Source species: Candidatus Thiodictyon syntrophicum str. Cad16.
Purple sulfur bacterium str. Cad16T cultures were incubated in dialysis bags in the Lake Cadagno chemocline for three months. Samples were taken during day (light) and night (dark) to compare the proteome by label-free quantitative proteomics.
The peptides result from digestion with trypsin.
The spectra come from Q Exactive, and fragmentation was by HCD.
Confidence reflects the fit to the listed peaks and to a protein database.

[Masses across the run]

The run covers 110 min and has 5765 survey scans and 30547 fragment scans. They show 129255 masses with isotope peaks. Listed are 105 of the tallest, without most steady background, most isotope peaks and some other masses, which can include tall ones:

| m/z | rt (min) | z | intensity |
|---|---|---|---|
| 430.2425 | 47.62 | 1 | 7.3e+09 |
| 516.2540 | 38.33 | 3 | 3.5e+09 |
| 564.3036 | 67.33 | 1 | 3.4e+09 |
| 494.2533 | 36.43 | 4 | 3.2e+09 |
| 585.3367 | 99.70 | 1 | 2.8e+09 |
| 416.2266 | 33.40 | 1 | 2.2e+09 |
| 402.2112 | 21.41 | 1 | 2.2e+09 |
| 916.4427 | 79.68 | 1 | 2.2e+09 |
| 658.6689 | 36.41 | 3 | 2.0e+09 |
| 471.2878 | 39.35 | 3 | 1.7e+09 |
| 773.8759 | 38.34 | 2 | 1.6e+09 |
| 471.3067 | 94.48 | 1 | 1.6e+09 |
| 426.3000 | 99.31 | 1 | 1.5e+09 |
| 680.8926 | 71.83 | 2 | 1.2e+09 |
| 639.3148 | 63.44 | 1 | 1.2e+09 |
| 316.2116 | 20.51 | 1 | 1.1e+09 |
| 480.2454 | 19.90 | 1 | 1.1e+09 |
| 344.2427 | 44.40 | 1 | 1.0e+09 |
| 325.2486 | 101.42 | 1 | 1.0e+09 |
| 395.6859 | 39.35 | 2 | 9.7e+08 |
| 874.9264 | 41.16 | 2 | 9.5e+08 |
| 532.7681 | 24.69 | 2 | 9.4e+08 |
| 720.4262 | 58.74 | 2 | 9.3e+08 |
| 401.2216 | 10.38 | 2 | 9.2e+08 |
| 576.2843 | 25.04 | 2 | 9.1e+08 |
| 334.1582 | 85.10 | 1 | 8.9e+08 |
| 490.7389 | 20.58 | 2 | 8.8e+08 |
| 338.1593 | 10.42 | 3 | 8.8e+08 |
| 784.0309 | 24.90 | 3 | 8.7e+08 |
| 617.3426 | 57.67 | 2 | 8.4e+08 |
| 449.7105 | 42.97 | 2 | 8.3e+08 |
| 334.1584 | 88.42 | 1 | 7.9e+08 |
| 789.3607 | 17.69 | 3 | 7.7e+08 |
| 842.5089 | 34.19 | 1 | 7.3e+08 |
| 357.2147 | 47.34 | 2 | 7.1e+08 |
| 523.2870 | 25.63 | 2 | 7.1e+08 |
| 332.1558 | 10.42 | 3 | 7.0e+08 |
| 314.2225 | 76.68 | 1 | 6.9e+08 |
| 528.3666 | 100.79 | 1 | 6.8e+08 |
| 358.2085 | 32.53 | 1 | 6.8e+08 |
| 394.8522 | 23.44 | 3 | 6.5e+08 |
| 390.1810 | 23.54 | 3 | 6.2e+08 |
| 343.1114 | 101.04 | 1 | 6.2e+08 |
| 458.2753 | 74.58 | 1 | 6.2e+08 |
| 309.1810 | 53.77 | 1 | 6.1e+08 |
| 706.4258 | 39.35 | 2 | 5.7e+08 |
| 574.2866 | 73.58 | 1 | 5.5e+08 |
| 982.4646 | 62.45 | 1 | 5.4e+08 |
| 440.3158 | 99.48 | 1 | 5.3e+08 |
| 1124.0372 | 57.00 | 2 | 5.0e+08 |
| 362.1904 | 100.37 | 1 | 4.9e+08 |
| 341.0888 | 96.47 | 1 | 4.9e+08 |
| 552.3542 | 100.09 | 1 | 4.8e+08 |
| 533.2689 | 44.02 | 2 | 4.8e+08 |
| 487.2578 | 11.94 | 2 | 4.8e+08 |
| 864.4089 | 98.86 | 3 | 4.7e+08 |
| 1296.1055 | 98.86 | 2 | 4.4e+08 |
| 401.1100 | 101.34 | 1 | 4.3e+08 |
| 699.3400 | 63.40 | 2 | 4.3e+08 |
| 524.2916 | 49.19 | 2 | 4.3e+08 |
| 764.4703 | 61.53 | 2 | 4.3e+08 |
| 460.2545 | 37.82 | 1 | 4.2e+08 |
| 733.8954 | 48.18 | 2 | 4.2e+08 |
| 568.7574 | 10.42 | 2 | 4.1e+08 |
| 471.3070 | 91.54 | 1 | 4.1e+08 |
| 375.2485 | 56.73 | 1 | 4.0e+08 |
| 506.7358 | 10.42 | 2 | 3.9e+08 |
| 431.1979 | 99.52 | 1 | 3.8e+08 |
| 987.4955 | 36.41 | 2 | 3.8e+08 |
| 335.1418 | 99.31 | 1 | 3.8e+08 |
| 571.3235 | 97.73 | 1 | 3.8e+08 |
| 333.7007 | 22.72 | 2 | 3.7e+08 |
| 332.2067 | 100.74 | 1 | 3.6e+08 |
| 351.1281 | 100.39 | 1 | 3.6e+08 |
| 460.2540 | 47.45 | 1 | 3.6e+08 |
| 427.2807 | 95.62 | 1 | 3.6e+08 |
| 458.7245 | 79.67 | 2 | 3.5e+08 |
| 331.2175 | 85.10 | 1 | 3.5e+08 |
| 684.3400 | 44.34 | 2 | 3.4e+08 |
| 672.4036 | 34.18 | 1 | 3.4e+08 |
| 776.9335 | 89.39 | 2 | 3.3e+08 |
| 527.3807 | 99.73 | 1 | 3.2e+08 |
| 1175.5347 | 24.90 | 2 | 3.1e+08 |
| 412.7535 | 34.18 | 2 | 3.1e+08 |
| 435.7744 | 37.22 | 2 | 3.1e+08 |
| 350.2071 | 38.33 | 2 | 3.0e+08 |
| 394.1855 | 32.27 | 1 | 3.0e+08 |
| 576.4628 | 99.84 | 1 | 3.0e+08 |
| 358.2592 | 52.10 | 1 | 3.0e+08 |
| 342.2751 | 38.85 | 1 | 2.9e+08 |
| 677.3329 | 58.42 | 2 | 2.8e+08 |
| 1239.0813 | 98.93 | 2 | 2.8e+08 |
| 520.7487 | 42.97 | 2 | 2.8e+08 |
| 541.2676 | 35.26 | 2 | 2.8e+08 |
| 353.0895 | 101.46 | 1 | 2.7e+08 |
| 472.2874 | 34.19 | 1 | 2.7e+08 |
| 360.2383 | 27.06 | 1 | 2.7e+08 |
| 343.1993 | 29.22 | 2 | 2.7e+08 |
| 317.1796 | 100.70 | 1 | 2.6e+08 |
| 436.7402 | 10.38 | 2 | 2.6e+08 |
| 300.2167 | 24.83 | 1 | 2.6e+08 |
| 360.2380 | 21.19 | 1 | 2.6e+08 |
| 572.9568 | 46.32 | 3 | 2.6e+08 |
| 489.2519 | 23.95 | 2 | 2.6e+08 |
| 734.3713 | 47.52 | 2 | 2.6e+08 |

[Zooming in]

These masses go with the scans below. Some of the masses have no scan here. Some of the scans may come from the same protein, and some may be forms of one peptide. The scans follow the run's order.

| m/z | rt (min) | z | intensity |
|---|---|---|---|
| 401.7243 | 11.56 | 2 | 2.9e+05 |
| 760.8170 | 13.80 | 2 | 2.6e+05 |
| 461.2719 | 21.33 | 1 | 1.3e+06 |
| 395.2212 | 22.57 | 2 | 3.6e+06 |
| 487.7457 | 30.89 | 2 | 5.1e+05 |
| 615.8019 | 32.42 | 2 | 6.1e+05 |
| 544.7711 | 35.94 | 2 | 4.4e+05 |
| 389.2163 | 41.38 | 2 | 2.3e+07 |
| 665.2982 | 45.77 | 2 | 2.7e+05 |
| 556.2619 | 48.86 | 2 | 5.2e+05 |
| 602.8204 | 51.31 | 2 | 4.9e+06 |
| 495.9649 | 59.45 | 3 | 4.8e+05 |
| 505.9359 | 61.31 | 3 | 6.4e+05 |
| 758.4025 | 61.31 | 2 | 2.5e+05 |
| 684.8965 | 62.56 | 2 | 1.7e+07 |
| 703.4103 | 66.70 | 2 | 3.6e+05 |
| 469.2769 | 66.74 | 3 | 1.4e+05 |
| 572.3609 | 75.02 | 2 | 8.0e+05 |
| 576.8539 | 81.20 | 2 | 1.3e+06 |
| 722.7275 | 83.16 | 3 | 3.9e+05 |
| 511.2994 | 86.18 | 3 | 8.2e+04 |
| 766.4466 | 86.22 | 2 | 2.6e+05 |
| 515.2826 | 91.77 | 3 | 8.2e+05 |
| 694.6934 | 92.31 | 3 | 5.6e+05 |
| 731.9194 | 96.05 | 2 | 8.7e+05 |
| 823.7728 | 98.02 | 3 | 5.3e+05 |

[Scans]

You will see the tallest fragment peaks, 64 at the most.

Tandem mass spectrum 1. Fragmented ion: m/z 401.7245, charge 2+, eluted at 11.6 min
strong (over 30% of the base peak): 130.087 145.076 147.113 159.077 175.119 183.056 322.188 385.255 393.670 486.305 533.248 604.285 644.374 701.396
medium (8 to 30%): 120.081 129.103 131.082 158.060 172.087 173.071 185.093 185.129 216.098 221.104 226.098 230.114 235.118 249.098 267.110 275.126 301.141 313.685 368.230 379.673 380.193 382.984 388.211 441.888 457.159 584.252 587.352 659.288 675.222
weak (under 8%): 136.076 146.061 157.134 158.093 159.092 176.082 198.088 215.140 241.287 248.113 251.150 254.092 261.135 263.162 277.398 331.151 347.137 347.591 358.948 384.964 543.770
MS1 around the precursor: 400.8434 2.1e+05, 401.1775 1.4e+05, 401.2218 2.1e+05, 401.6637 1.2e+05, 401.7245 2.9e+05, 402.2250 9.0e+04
Peak assignments:
mz,ion
175.119,y1
701.396,y7
644.374,y6
385.255,y3
159.077,b2
486.305,y4
313.685,y6-H2O++
587.352,y5
131.082,a2
368.230,y3-NH3
216.098,b3
198.088,b3-H2O
158.093,y1-NH3
Possible identities:
- TGGTTPLR | 0.99
Protein: Tubulin-like protein (THSYN_00425, A0A2K8U1W8, Candidatus Thiodictyon)

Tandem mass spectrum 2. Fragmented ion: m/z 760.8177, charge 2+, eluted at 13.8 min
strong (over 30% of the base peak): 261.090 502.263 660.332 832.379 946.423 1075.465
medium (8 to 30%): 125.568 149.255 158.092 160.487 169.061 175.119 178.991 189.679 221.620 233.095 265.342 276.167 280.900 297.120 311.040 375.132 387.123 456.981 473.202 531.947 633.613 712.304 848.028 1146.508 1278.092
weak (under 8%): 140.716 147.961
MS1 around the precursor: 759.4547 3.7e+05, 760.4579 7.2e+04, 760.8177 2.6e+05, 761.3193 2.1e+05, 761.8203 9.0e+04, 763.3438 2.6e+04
Peak assignments:
mz,ion
502.263,y4
832.379,y8
660.332,y6
946.423,y9
261.090,b2
1075.465,y10
375.132,b3
276.167,y2
1146.508,y11
233.095,a2
175.119,y1
158.092,y1-NH3
Possible identities:
- MENAENGDGTPETR | 0.99
Protein: Tubulin-like protein (THSYN_00425, A0A2K8U1W8, Candidatus Thiodictyon)

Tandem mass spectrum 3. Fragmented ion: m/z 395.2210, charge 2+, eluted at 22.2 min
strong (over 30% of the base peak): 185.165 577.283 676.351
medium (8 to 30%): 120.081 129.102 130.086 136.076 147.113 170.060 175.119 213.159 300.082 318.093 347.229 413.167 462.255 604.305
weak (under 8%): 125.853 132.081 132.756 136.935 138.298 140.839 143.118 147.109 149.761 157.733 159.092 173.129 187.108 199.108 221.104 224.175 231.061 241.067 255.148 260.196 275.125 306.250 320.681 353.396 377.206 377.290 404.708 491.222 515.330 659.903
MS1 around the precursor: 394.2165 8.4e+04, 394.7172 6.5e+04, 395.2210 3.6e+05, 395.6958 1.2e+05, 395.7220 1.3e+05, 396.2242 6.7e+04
Peak assignments:
mz,ion
577.283,y5
185.165,a2
676.351,y6
147.113,y1
318.093,DDS internal
347.229,y3
300.082,DDS-H2O internal
129.102,y1-H2O
462.255,y4
213.159,b2
130.086,y1-NH3
260.196,y2
231.061,DD internal
Possible identities:
- LVDDSIK | 0.99
Protein: Tubulin-like protein (THSYN_00425, A0A2K8U1W8, Candidatus Thiodictyon)

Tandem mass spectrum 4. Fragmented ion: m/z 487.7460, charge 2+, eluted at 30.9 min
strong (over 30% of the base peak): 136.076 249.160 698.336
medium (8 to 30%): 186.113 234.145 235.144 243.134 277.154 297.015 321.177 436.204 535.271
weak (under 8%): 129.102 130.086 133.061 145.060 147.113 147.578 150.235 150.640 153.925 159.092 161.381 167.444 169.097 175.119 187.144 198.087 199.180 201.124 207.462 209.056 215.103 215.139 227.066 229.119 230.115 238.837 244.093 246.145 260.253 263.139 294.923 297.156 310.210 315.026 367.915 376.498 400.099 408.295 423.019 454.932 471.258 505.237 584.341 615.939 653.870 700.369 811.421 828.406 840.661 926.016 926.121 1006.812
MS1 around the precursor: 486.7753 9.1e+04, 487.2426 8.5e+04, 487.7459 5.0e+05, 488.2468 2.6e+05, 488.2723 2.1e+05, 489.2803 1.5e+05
Peak assignments:
mz,ion
136.076,immonium Y
249.160,a2
698.336,y6
321.177,y3
436.204,y4
234.145,y2
277.154,b2
235.144,YV-CO internal
535.271,y5
147.113,y1
811.421,y7
129.102,y1-H2O
130.086,y1-NH3
263.139,YV internal
215.103,VD internal
Possible identities:
- YLYVDSSK | 0.99
Protein: Tubulin-like protein (THSYN_00425, A0A2K8U1W8, Candidatus Thiodictyon)

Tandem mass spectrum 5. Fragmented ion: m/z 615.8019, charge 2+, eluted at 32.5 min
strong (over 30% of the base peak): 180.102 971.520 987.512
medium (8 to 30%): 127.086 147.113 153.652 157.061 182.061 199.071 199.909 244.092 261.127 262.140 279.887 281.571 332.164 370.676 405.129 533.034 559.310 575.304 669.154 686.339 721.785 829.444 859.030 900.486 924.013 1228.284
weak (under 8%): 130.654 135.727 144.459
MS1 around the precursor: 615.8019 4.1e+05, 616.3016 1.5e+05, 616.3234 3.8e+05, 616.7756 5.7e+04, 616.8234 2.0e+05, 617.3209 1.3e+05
Peak assignments:
mz,ion
987.512,y9
575.304,y5
147.113,y1
686.339,y6-NH3
244.092,b2
262.140,y2
Possible identities:
- NENGLQVDVDK | 0.85
Protein: Tubulin-like protein (THSYN_00425, A0A2K8U1W8, Candidatus Thiodictyon)

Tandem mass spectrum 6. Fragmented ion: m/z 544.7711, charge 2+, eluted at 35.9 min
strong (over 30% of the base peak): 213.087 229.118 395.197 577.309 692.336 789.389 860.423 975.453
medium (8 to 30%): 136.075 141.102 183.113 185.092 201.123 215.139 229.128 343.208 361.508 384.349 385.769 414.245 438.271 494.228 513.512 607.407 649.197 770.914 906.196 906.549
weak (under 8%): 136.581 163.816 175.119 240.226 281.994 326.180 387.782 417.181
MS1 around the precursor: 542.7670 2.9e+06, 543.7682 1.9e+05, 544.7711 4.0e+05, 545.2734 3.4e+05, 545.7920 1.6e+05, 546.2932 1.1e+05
Peak assignments:
mz,ion
577.309,y5
229.118,b2
789.389,y7
395.197,y7++
692.336,y6
975.453,y9
860.423,y8
213.087,PD internal
201.123,a2
414.245,y4
343.208,y3
136.075,immonium Y
494.228,b5-H2O
185.092,PD-CO internal
229.128,y2-NH3
326.180,y3-NH3
175.119,y1
Possible identities:
- IDAPDYAPAR | 0.99
Protein: Uncharacterized protein (THSYN_01115, A0A2K8U285, Candidatus Thiodictyon)

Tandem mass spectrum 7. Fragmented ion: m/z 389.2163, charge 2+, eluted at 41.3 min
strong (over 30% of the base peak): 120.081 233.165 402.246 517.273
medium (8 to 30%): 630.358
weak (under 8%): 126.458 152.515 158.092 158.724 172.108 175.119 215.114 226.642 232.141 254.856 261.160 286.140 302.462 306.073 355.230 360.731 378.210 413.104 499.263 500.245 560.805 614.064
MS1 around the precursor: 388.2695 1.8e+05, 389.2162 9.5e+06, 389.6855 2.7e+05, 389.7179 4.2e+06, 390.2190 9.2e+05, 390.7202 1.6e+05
Peak assignments:
mz,ion
517.273,y5
120.081,immonium F
233.165,a2
215.114,y2-NH3
175.119,y1
500.245,y5-NH3
158.092,y1-NH3
261.160,b2
499.263,y5-H2O
232.141,y2
286.140,EVG internal
Possible identities:
- LFEVGGR | 0.30
Protein: Peptidase C51 domain-containing protein (THSYN_15060, A0A2K8UGW8, Candidatus Thiodictyon), if the peptide is right

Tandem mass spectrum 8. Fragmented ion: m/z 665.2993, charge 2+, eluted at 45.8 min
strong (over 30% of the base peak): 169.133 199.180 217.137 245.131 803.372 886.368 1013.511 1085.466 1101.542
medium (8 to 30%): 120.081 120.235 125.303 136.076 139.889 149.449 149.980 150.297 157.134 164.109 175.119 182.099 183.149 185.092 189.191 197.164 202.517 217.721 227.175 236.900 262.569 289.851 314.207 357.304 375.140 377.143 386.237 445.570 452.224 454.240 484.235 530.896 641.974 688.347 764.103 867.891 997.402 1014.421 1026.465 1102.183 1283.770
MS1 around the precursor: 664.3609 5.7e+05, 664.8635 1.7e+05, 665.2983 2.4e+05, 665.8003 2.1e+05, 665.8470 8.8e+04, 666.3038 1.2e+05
Peak assignments:
mz,ion
886.368,y7
1085.466,y9
245.131,b2
217.137,a2
175.119,y1
997.402,y8-NH3
1014.421,y8
452.224,y3
120.081,immonium F
136.076,immonium Y
Possible identities:
- LMAQGFDDNYR | 0.99
Protein: Tubulin-like protein (THSYN_00425, A0A2K8U1W8, Candidatus Thiodictyon)

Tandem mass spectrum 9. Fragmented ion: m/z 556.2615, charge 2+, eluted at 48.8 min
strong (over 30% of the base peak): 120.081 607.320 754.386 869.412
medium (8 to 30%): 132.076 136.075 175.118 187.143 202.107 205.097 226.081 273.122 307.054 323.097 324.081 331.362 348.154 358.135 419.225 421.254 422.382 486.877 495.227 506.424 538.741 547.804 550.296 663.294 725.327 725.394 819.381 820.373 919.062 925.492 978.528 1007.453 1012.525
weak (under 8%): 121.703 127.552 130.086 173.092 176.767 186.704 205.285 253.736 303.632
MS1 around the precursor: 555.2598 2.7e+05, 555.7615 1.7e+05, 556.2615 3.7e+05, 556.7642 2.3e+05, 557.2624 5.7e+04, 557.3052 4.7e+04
Peak assignments:
mz,ion
120.081,immonium F
754.386,y6
869.412,y7
607.320,y5
175.118,y1
421.254,y3
226.081,b2-NH3
358.135,b3
550.296,y4
205.097,FG internal
Possible identities:
- NQDFGEFVR | 0.99
Protein: Tubulin-like protein (THSYN_00425, A0A2K8U1W8, Candidatus Thiodictyon)

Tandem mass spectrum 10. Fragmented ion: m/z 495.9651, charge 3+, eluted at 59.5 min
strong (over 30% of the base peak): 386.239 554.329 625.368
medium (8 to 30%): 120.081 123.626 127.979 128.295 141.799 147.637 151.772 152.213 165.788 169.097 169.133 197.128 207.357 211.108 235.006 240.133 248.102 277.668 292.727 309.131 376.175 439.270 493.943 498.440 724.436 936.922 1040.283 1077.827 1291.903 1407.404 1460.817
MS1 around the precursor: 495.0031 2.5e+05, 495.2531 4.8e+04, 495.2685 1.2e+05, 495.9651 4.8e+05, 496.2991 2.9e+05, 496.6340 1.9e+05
Peak assignments: no ion series assigned
Possible identities: unknown

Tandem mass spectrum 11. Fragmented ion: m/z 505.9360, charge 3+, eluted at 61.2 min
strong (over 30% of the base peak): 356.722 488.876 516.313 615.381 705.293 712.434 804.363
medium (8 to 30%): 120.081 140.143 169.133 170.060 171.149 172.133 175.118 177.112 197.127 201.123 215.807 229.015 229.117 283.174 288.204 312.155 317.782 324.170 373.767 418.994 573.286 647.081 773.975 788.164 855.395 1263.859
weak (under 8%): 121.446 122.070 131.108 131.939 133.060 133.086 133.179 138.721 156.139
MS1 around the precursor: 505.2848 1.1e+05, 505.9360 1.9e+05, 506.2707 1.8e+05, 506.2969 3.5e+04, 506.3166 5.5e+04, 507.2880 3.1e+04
Peak assignments:
mz,ion
516.313,y4
705.293,b6
615.381,y5
804.363,b7
356.722,y6++
712.434,y6
120.081,immonium F
169.133,VP-CO internal
312.155,DVP internal
201.123,DI-CO internal
175.118,y1
229.117,DI internal
288.204,y2
197.127,VP internal
Possible identities:
- DNFRGDVPVDIIR | 0.99
Protein: Tubulin-like protein (THSYN_00425, A0A2K8U1W8, Candidatus Thiodictyon)

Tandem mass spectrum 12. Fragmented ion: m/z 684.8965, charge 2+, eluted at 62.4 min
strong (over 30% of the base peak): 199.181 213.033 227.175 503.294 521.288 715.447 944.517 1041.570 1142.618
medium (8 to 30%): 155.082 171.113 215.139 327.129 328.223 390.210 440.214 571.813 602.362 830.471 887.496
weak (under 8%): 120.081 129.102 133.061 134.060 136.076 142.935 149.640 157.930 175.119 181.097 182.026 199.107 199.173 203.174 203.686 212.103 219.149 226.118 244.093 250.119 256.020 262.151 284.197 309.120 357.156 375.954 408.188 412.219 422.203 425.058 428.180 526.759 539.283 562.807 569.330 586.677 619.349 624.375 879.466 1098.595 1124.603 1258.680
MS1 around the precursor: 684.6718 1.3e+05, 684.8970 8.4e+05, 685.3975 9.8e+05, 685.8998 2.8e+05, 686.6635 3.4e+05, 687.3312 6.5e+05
Peak assignments:
mz,ion
1041.570,y10
521.288,y10++
199.181,a2
227.175,b2
944.517,y9
503.294,y4
1142.618,y11
715.447,y6
571.813,y11++
602.362,y5
327.129,PGGD internal
328.223,b3
887.496,y8
390.210,y3
830.471,y7
440.214,PGGDL internal
215.139,IT internal
155.082,PG internal
171.113,TP-CO internal
539.283,PGGDLV internal
175.119,y1
199.107,TP internal
562.807,y11-H2O++
619.349,y12-H2O++
212.103,PGG internal
1124.603,y11-H2O
181.097,TP-H2O internal
262.151,y2
Possible identities:
- IITPGGDLVLQSR | 0.99
Protein: IPT/TIG domain-containing protein (THSYN_21590, A0A2K8UCW7, Candidatus Thiodictyon)

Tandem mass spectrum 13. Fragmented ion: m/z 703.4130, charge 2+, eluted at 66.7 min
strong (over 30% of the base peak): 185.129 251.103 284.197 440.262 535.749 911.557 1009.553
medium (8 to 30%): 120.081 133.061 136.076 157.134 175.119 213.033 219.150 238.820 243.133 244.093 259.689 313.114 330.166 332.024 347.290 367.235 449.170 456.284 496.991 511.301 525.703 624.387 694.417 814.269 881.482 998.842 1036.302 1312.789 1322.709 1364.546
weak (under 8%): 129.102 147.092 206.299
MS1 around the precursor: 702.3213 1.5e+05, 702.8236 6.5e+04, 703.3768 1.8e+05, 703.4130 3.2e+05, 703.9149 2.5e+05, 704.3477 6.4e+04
Peak assignments:
mz,ion
440.262,y4
1009.553,y11
284.197,b3
185.129,b2
511.301,y5
881.482,y9
157.134,a2
624.387,y6
175.119,y1
Possible identities:
- ALVIGAADALAPPAR | 0.99
Protein: Uncharacterized protein (THSYN_01115, A0A2K8U285, Candidatus Thiodictyon)

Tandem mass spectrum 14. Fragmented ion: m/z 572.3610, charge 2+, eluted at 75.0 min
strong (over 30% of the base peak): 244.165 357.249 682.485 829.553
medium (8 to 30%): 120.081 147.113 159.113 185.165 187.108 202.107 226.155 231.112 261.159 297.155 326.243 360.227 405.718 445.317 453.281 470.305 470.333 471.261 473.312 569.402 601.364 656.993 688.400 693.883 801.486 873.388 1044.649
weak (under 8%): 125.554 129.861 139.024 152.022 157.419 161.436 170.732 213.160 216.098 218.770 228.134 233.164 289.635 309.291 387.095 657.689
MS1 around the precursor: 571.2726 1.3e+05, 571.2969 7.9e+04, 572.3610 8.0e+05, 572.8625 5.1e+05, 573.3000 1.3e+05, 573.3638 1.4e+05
Peak assignments:
mz,ion
244.165,y2
682.485,y6
357.249,y3
829.553,y7
187.108,b2
470.333,y4
120.081,immonium F
569.402,y5
297.155,b3-H2O
261.159,FL internal
326.243,LVI internal
360.227,FLV internal
473.312,FLVI internal
1044.649,y9
147.113,y1
159.113,a2
226.155,y2-H2O
185.165,LV-CO internal
213.160,LV internal
216.098,SQ internal
233.164,FL-CO internal
Possible identities:
- VSQFLVILPK | 0.99
Protein: Tubulin-like protein (THSYN_00425, A0A2K8U1W8, Candidatus Thiodictyon)

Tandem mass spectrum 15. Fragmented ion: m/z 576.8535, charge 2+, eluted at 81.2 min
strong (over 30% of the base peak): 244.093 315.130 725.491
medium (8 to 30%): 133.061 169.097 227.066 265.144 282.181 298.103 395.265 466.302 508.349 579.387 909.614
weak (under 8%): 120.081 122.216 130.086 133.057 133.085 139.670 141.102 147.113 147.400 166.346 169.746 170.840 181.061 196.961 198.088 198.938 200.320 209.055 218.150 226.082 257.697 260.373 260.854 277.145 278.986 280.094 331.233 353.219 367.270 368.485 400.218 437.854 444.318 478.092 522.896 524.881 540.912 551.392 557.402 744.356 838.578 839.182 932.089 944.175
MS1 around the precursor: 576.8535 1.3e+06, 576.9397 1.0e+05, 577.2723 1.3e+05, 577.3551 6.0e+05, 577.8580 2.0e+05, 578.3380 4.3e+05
Peak assignments:
mz,ion
244.093,b2
725.491,y7
315.130,b3
909.614,y9
395.265,LPAL internal
282.181,ALP internal
579.387,PALLLA internal
508.349,PALLL internal
227.066,b2-NH3
298.103,b3-NH3
169.097,PA internal
331.233,y3
838.578,y8
226.082,b2-H2O
557.402,y5
444.318,y4
147.113,y1
353.219,ALPA internal
218.150,y2
141.102,PA-CO internal
130.086,y1-NH3
Possible identities:
- DQALPALLLAK | 0.99
Protein: Tubulin-like protein (THSYN_00425, A0A2K8U1W8, Candidatus Thiodictyon)

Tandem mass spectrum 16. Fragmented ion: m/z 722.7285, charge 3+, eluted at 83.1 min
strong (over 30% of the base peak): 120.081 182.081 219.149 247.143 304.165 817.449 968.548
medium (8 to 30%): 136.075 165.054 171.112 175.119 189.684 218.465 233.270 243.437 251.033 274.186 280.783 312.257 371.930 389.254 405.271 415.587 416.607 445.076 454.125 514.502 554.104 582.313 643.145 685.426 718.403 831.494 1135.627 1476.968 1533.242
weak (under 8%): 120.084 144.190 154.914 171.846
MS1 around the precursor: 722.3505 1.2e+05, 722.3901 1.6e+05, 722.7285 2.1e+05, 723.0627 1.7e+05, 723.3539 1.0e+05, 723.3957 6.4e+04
Peak assignments:
mz,ion
219.149,a2
817.449,y15++
120.081,immonium F
968.548,y8
304.165,b3
247.143,b2
718.403,y6
274.186,y2
831.494,y7
171.112,GL internal
175.119,y1
Possible identities:
- FVGLDPTGPEALHLTTLEVR via the M+1 peak | 0.90
Protein: Uncharacterized protein (THSYN_01115, A0A2K8U285, Candidatus Thiodictyon)

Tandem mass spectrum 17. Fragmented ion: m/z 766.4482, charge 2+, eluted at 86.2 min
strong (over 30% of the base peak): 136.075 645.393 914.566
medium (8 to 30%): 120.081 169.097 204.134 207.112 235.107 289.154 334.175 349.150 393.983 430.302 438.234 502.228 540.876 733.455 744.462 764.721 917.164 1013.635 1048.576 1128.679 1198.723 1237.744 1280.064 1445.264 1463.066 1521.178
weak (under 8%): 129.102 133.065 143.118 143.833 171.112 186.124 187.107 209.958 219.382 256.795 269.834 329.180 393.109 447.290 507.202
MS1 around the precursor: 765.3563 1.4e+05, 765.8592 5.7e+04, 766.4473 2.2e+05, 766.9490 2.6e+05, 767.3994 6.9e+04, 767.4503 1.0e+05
Peak assignments:
mz,ion
914.566,y9
136.075,immonium Y
645.393,y6
1013.635,y10
744.462,y7
204.134,y2
334.175,b3
235.107,AY internal
1198.723,y12
207.112,AY-CO internal
502.228,b5-NH3
349.150,YAN internal
430.302,y4
171.112,b2
143.118,a2
187.107,y2-NH3
329.180,SQL internal
186.124,y2-H2O
129.102,y1-H2O
Possible identities:
- VAYANVGLVSQLLGK | 0.99
Protein: Tubulin-like protein (THSYN_00425, A0A2K8U1W8, Candidatus Thiodictyon)

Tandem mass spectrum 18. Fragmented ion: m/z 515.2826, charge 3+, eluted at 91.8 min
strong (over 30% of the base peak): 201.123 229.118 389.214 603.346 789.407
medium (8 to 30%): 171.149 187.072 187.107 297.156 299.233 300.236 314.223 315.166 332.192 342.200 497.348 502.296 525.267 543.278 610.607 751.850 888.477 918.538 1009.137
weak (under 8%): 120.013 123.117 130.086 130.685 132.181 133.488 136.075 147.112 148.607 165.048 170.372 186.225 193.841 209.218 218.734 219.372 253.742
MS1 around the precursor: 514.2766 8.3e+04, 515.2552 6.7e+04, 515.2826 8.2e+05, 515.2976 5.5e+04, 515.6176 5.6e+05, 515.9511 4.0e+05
Peak assignments:
mz,ion
201.123,a2
789.407,y8
389.214,y4
229.118,b2
603.346,y6
525.267,b5-H2O
543.278,b5
888.477,y9
315.166,y3-NH3
502.296,y5
332.192,y3
187.072,GE internal
342.200,b3
147.112,y1
130.086,y1-NH3
Possible identities:
- DILNSIVGETLGGQK | 0.99
Protein: Tubulin-like protein (THSYN_00425, A0A2K8U1W8, Candidatus Thiodictyon)

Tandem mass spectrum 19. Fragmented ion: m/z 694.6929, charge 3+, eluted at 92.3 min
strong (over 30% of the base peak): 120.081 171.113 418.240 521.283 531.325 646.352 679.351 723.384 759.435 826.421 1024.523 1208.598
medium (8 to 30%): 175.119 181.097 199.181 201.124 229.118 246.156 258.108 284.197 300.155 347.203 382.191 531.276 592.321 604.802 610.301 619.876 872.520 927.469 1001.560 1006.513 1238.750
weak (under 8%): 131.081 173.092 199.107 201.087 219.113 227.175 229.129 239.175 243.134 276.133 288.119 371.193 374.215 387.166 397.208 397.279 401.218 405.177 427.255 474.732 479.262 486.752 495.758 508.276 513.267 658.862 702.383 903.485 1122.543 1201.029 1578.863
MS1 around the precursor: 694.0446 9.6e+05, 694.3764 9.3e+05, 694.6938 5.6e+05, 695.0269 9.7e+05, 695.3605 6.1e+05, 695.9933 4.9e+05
Peak assignments:
mz,ion
679.351,y6
120.081,immonium F
1024.523,y9
826.421,y7
171.113,b2
521.283,y4
1006.513,y9-H2O
284.197,b3
175.119,y1
592.321,y5
927.469,y8
246.156,y2
258.108,AAD internal
405.177,EQF internal
229.129,y2-NH3
387.166,EQF-H2O internal
374.215,y3
371.193,IEQ internal
427.255,ALIE internal
397.279,b4
Possible identities:
- VALIEQFAADPTFSAFQAR | 0.99
Protein: Tubulin-like protein (THSYN_00425, A0A2K8U1W8, Candidatus Thiodictyon)

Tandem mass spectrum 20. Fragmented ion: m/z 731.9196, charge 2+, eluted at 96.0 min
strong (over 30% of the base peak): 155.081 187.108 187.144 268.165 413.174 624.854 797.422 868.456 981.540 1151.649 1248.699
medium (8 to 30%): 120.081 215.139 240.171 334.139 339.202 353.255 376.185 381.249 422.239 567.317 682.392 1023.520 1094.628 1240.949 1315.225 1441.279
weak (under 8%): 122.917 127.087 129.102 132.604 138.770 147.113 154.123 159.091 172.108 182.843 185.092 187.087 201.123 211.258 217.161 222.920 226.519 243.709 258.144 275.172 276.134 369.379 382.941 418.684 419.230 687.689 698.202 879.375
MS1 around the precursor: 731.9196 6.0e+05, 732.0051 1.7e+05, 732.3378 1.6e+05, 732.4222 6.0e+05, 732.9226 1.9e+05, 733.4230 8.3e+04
Peak assignments:
mz,ion
155.081,PG internal
187.144,a2
268.165,LPG internal
868.456,y7
981.540,y8
624.854,y11++
1151.649,y10
797.422,y6
1248.699,y11
120.081,immonium F
422.239,y3
682.392,y5
215.139,b2
1094.628,y9
381.249,LPGI internal
376.185,DFL internal
334.139,ADF internal
567.317,y10-H2O++
147.113,y1
276.134,FQ internal
258.144,y2-NH3
275.172,y2
127.087,PG-CO internal
129.102,y1-H2O
Possible identities:
- TLPGILADFLFQK | 0.99
Protein: Tubulin-like protein (THSYN_00425, A0A2K8U1W8, Candidatus Thiodictyon)

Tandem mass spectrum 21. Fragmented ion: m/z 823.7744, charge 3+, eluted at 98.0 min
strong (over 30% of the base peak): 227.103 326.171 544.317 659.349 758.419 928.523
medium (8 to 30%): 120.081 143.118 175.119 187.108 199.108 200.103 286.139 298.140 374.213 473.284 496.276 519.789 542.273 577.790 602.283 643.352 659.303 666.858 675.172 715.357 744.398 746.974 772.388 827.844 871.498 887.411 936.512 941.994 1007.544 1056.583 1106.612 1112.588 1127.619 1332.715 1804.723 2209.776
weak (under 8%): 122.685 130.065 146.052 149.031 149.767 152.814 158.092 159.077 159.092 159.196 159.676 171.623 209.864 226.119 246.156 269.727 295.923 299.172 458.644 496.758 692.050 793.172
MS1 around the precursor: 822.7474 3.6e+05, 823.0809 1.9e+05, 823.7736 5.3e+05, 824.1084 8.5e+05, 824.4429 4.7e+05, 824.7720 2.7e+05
Peak assignments:
mz,ion
659.349,y6
928.523,y9
758.419,y7
227.103,PE internal
544.317,y5
326.171,PEV internal
1056.583,y10
871.498,y8
175.119,y1
473.284,y4
1127.619,y11
143.118,a2
496.276,b5
602.283,PEVFE internal
519.789,y10-H2O++
772.388,b7
659.303,PEVFEG internal
286.139,GID internal
374.213,y3
120.081,immonium F
199.108,PE-CO internal
200.103,AQ internal
744.398,a7
643.352,b6
299.172,QGL internal
246.156,y2
158.092,y1-NH3
Possible identities:
- GLPEVFEGIDLTAAQGLVDAVQAR | 0.99
Protein: Tubulin-like protein (THSYN_00425, A0A2K8U1W8, Candidatus Thiodictyon)

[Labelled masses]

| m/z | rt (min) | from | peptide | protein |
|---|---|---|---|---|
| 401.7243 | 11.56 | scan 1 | TGGTTPLR | Tubulin-like protein (A0A2K8U1W8) |
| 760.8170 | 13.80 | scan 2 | MENAENGDGTPETR | Tubulin-like protein (A0A2K8U1W8) |
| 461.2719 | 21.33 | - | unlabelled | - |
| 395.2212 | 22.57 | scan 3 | LVDDSIK | Tubulin-like protein (A0A2K8U1W8) |
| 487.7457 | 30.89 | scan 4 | YLYVDSSK | Tubulin-like protein (A0A2K8U1W8) |
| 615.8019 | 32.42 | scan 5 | NENGLQVDVDK | Tubulin-like protein (A0A2K8U1W8) |
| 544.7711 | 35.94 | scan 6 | IDAPDYAPAR | Uncharacterized protein (A0A2K8U285) |
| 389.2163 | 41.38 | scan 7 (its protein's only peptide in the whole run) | LFEVGGR (only a guess) | Peptidase C51 domain-containing protein (A0A2K8UGW8), if the peptide is right (rests on one peptide) |
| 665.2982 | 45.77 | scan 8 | LMAQGFDDNYR | Tubulin-like protein (A0A2K8U1W8) |
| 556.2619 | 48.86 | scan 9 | NQDFGEFVR | Tubulin-like protein (A0A2K8U1W8) |
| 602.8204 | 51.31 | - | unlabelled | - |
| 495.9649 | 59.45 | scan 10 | unlabelled | - |
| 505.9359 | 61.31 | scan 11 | DNFRGDVPVDIIR | Tubulin-like protein (A0A2K8U1W8) |
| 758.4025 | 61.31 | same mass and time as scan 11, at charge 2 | DNFRGDVPVDIIR | Tubulin-like protein (A0A2K8U1W8) |
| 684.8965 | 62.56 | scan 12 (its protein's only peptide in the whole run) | IITPGGDLVLQSR | IPT/TIG domain-containing protein (A0A2K8UCW7) (rests on one peptide) |
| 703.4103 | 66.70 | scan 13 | ALVIGAADALAPPAR | Uncharacterized protein (A0A2K8U285) |
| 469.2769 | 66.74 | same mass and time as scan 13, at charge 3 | ALVIGAADALAPPAR | Uncharacterized protein (A0A2K8U285) |
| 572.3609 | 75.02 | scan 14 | VSQFLVILPK | Tubulin-like protein (A0A2K8U1W8) |
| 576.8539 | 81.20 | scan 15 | DQALPALLLAK | Tubulin-like protein (A0A2K8U1W8) |
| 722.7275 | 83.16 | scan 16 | FVGLDPTGPEALHLTTLEVR via the M+1 peak | Uncharacterized protein (A0A2K8U285) |
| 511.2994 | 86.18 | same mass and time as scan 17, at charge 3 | VAYANVGLVSQLLGK | Tubulin-like protein (A0A2K8U1W8) |
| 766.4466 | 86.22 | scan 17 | VAYANVGLVSQLLGK | Tubulin-like protein (A0A2K8U1W8) |
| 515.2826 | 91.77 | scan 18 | DILNSIVGETLGGQK | Tubulin-like protein (A0A2K8U1W8) |
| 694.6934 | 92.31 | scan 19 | VALIEQFAADPTFSAFQAR | Tubulin-like protein (A0A2K8U1W8) |
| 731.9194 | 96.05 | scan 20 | TLPGILADFLFQK | Tubulin-like protein (A0A2K8U1W8) |
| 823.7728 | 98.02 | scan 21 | GLPEVFEGIDLTAAQGLVDAVQAR | Tubulin-like protein (A0A2K8U1W8) |

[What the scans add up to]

- Scans 1, 2, 3, 4, 5, 8, 9, 11, 14, 15, 17, 18, 19, 20 and 21: 15 peptides of Tubulin-like protein (THSYN_00425, A0A2K8U1W8, Candidatus Thiodictyon). These scans cover residues 40-47, 104-118, 255-278, 294-315, 367-375, 439-449, 534-548, 600-606, 660-678, 764-773, 790-802, 873-883 and 920-943 of its 999 residues.
- Scans 6, 13 and 16: 3 peptides of Uncharacterized protein (THSYN_01115, A0A2K8U285, Candidatus Thiodictyon). These scans cover residues 217-226, 296-315 and 329-343 of its 752 residues.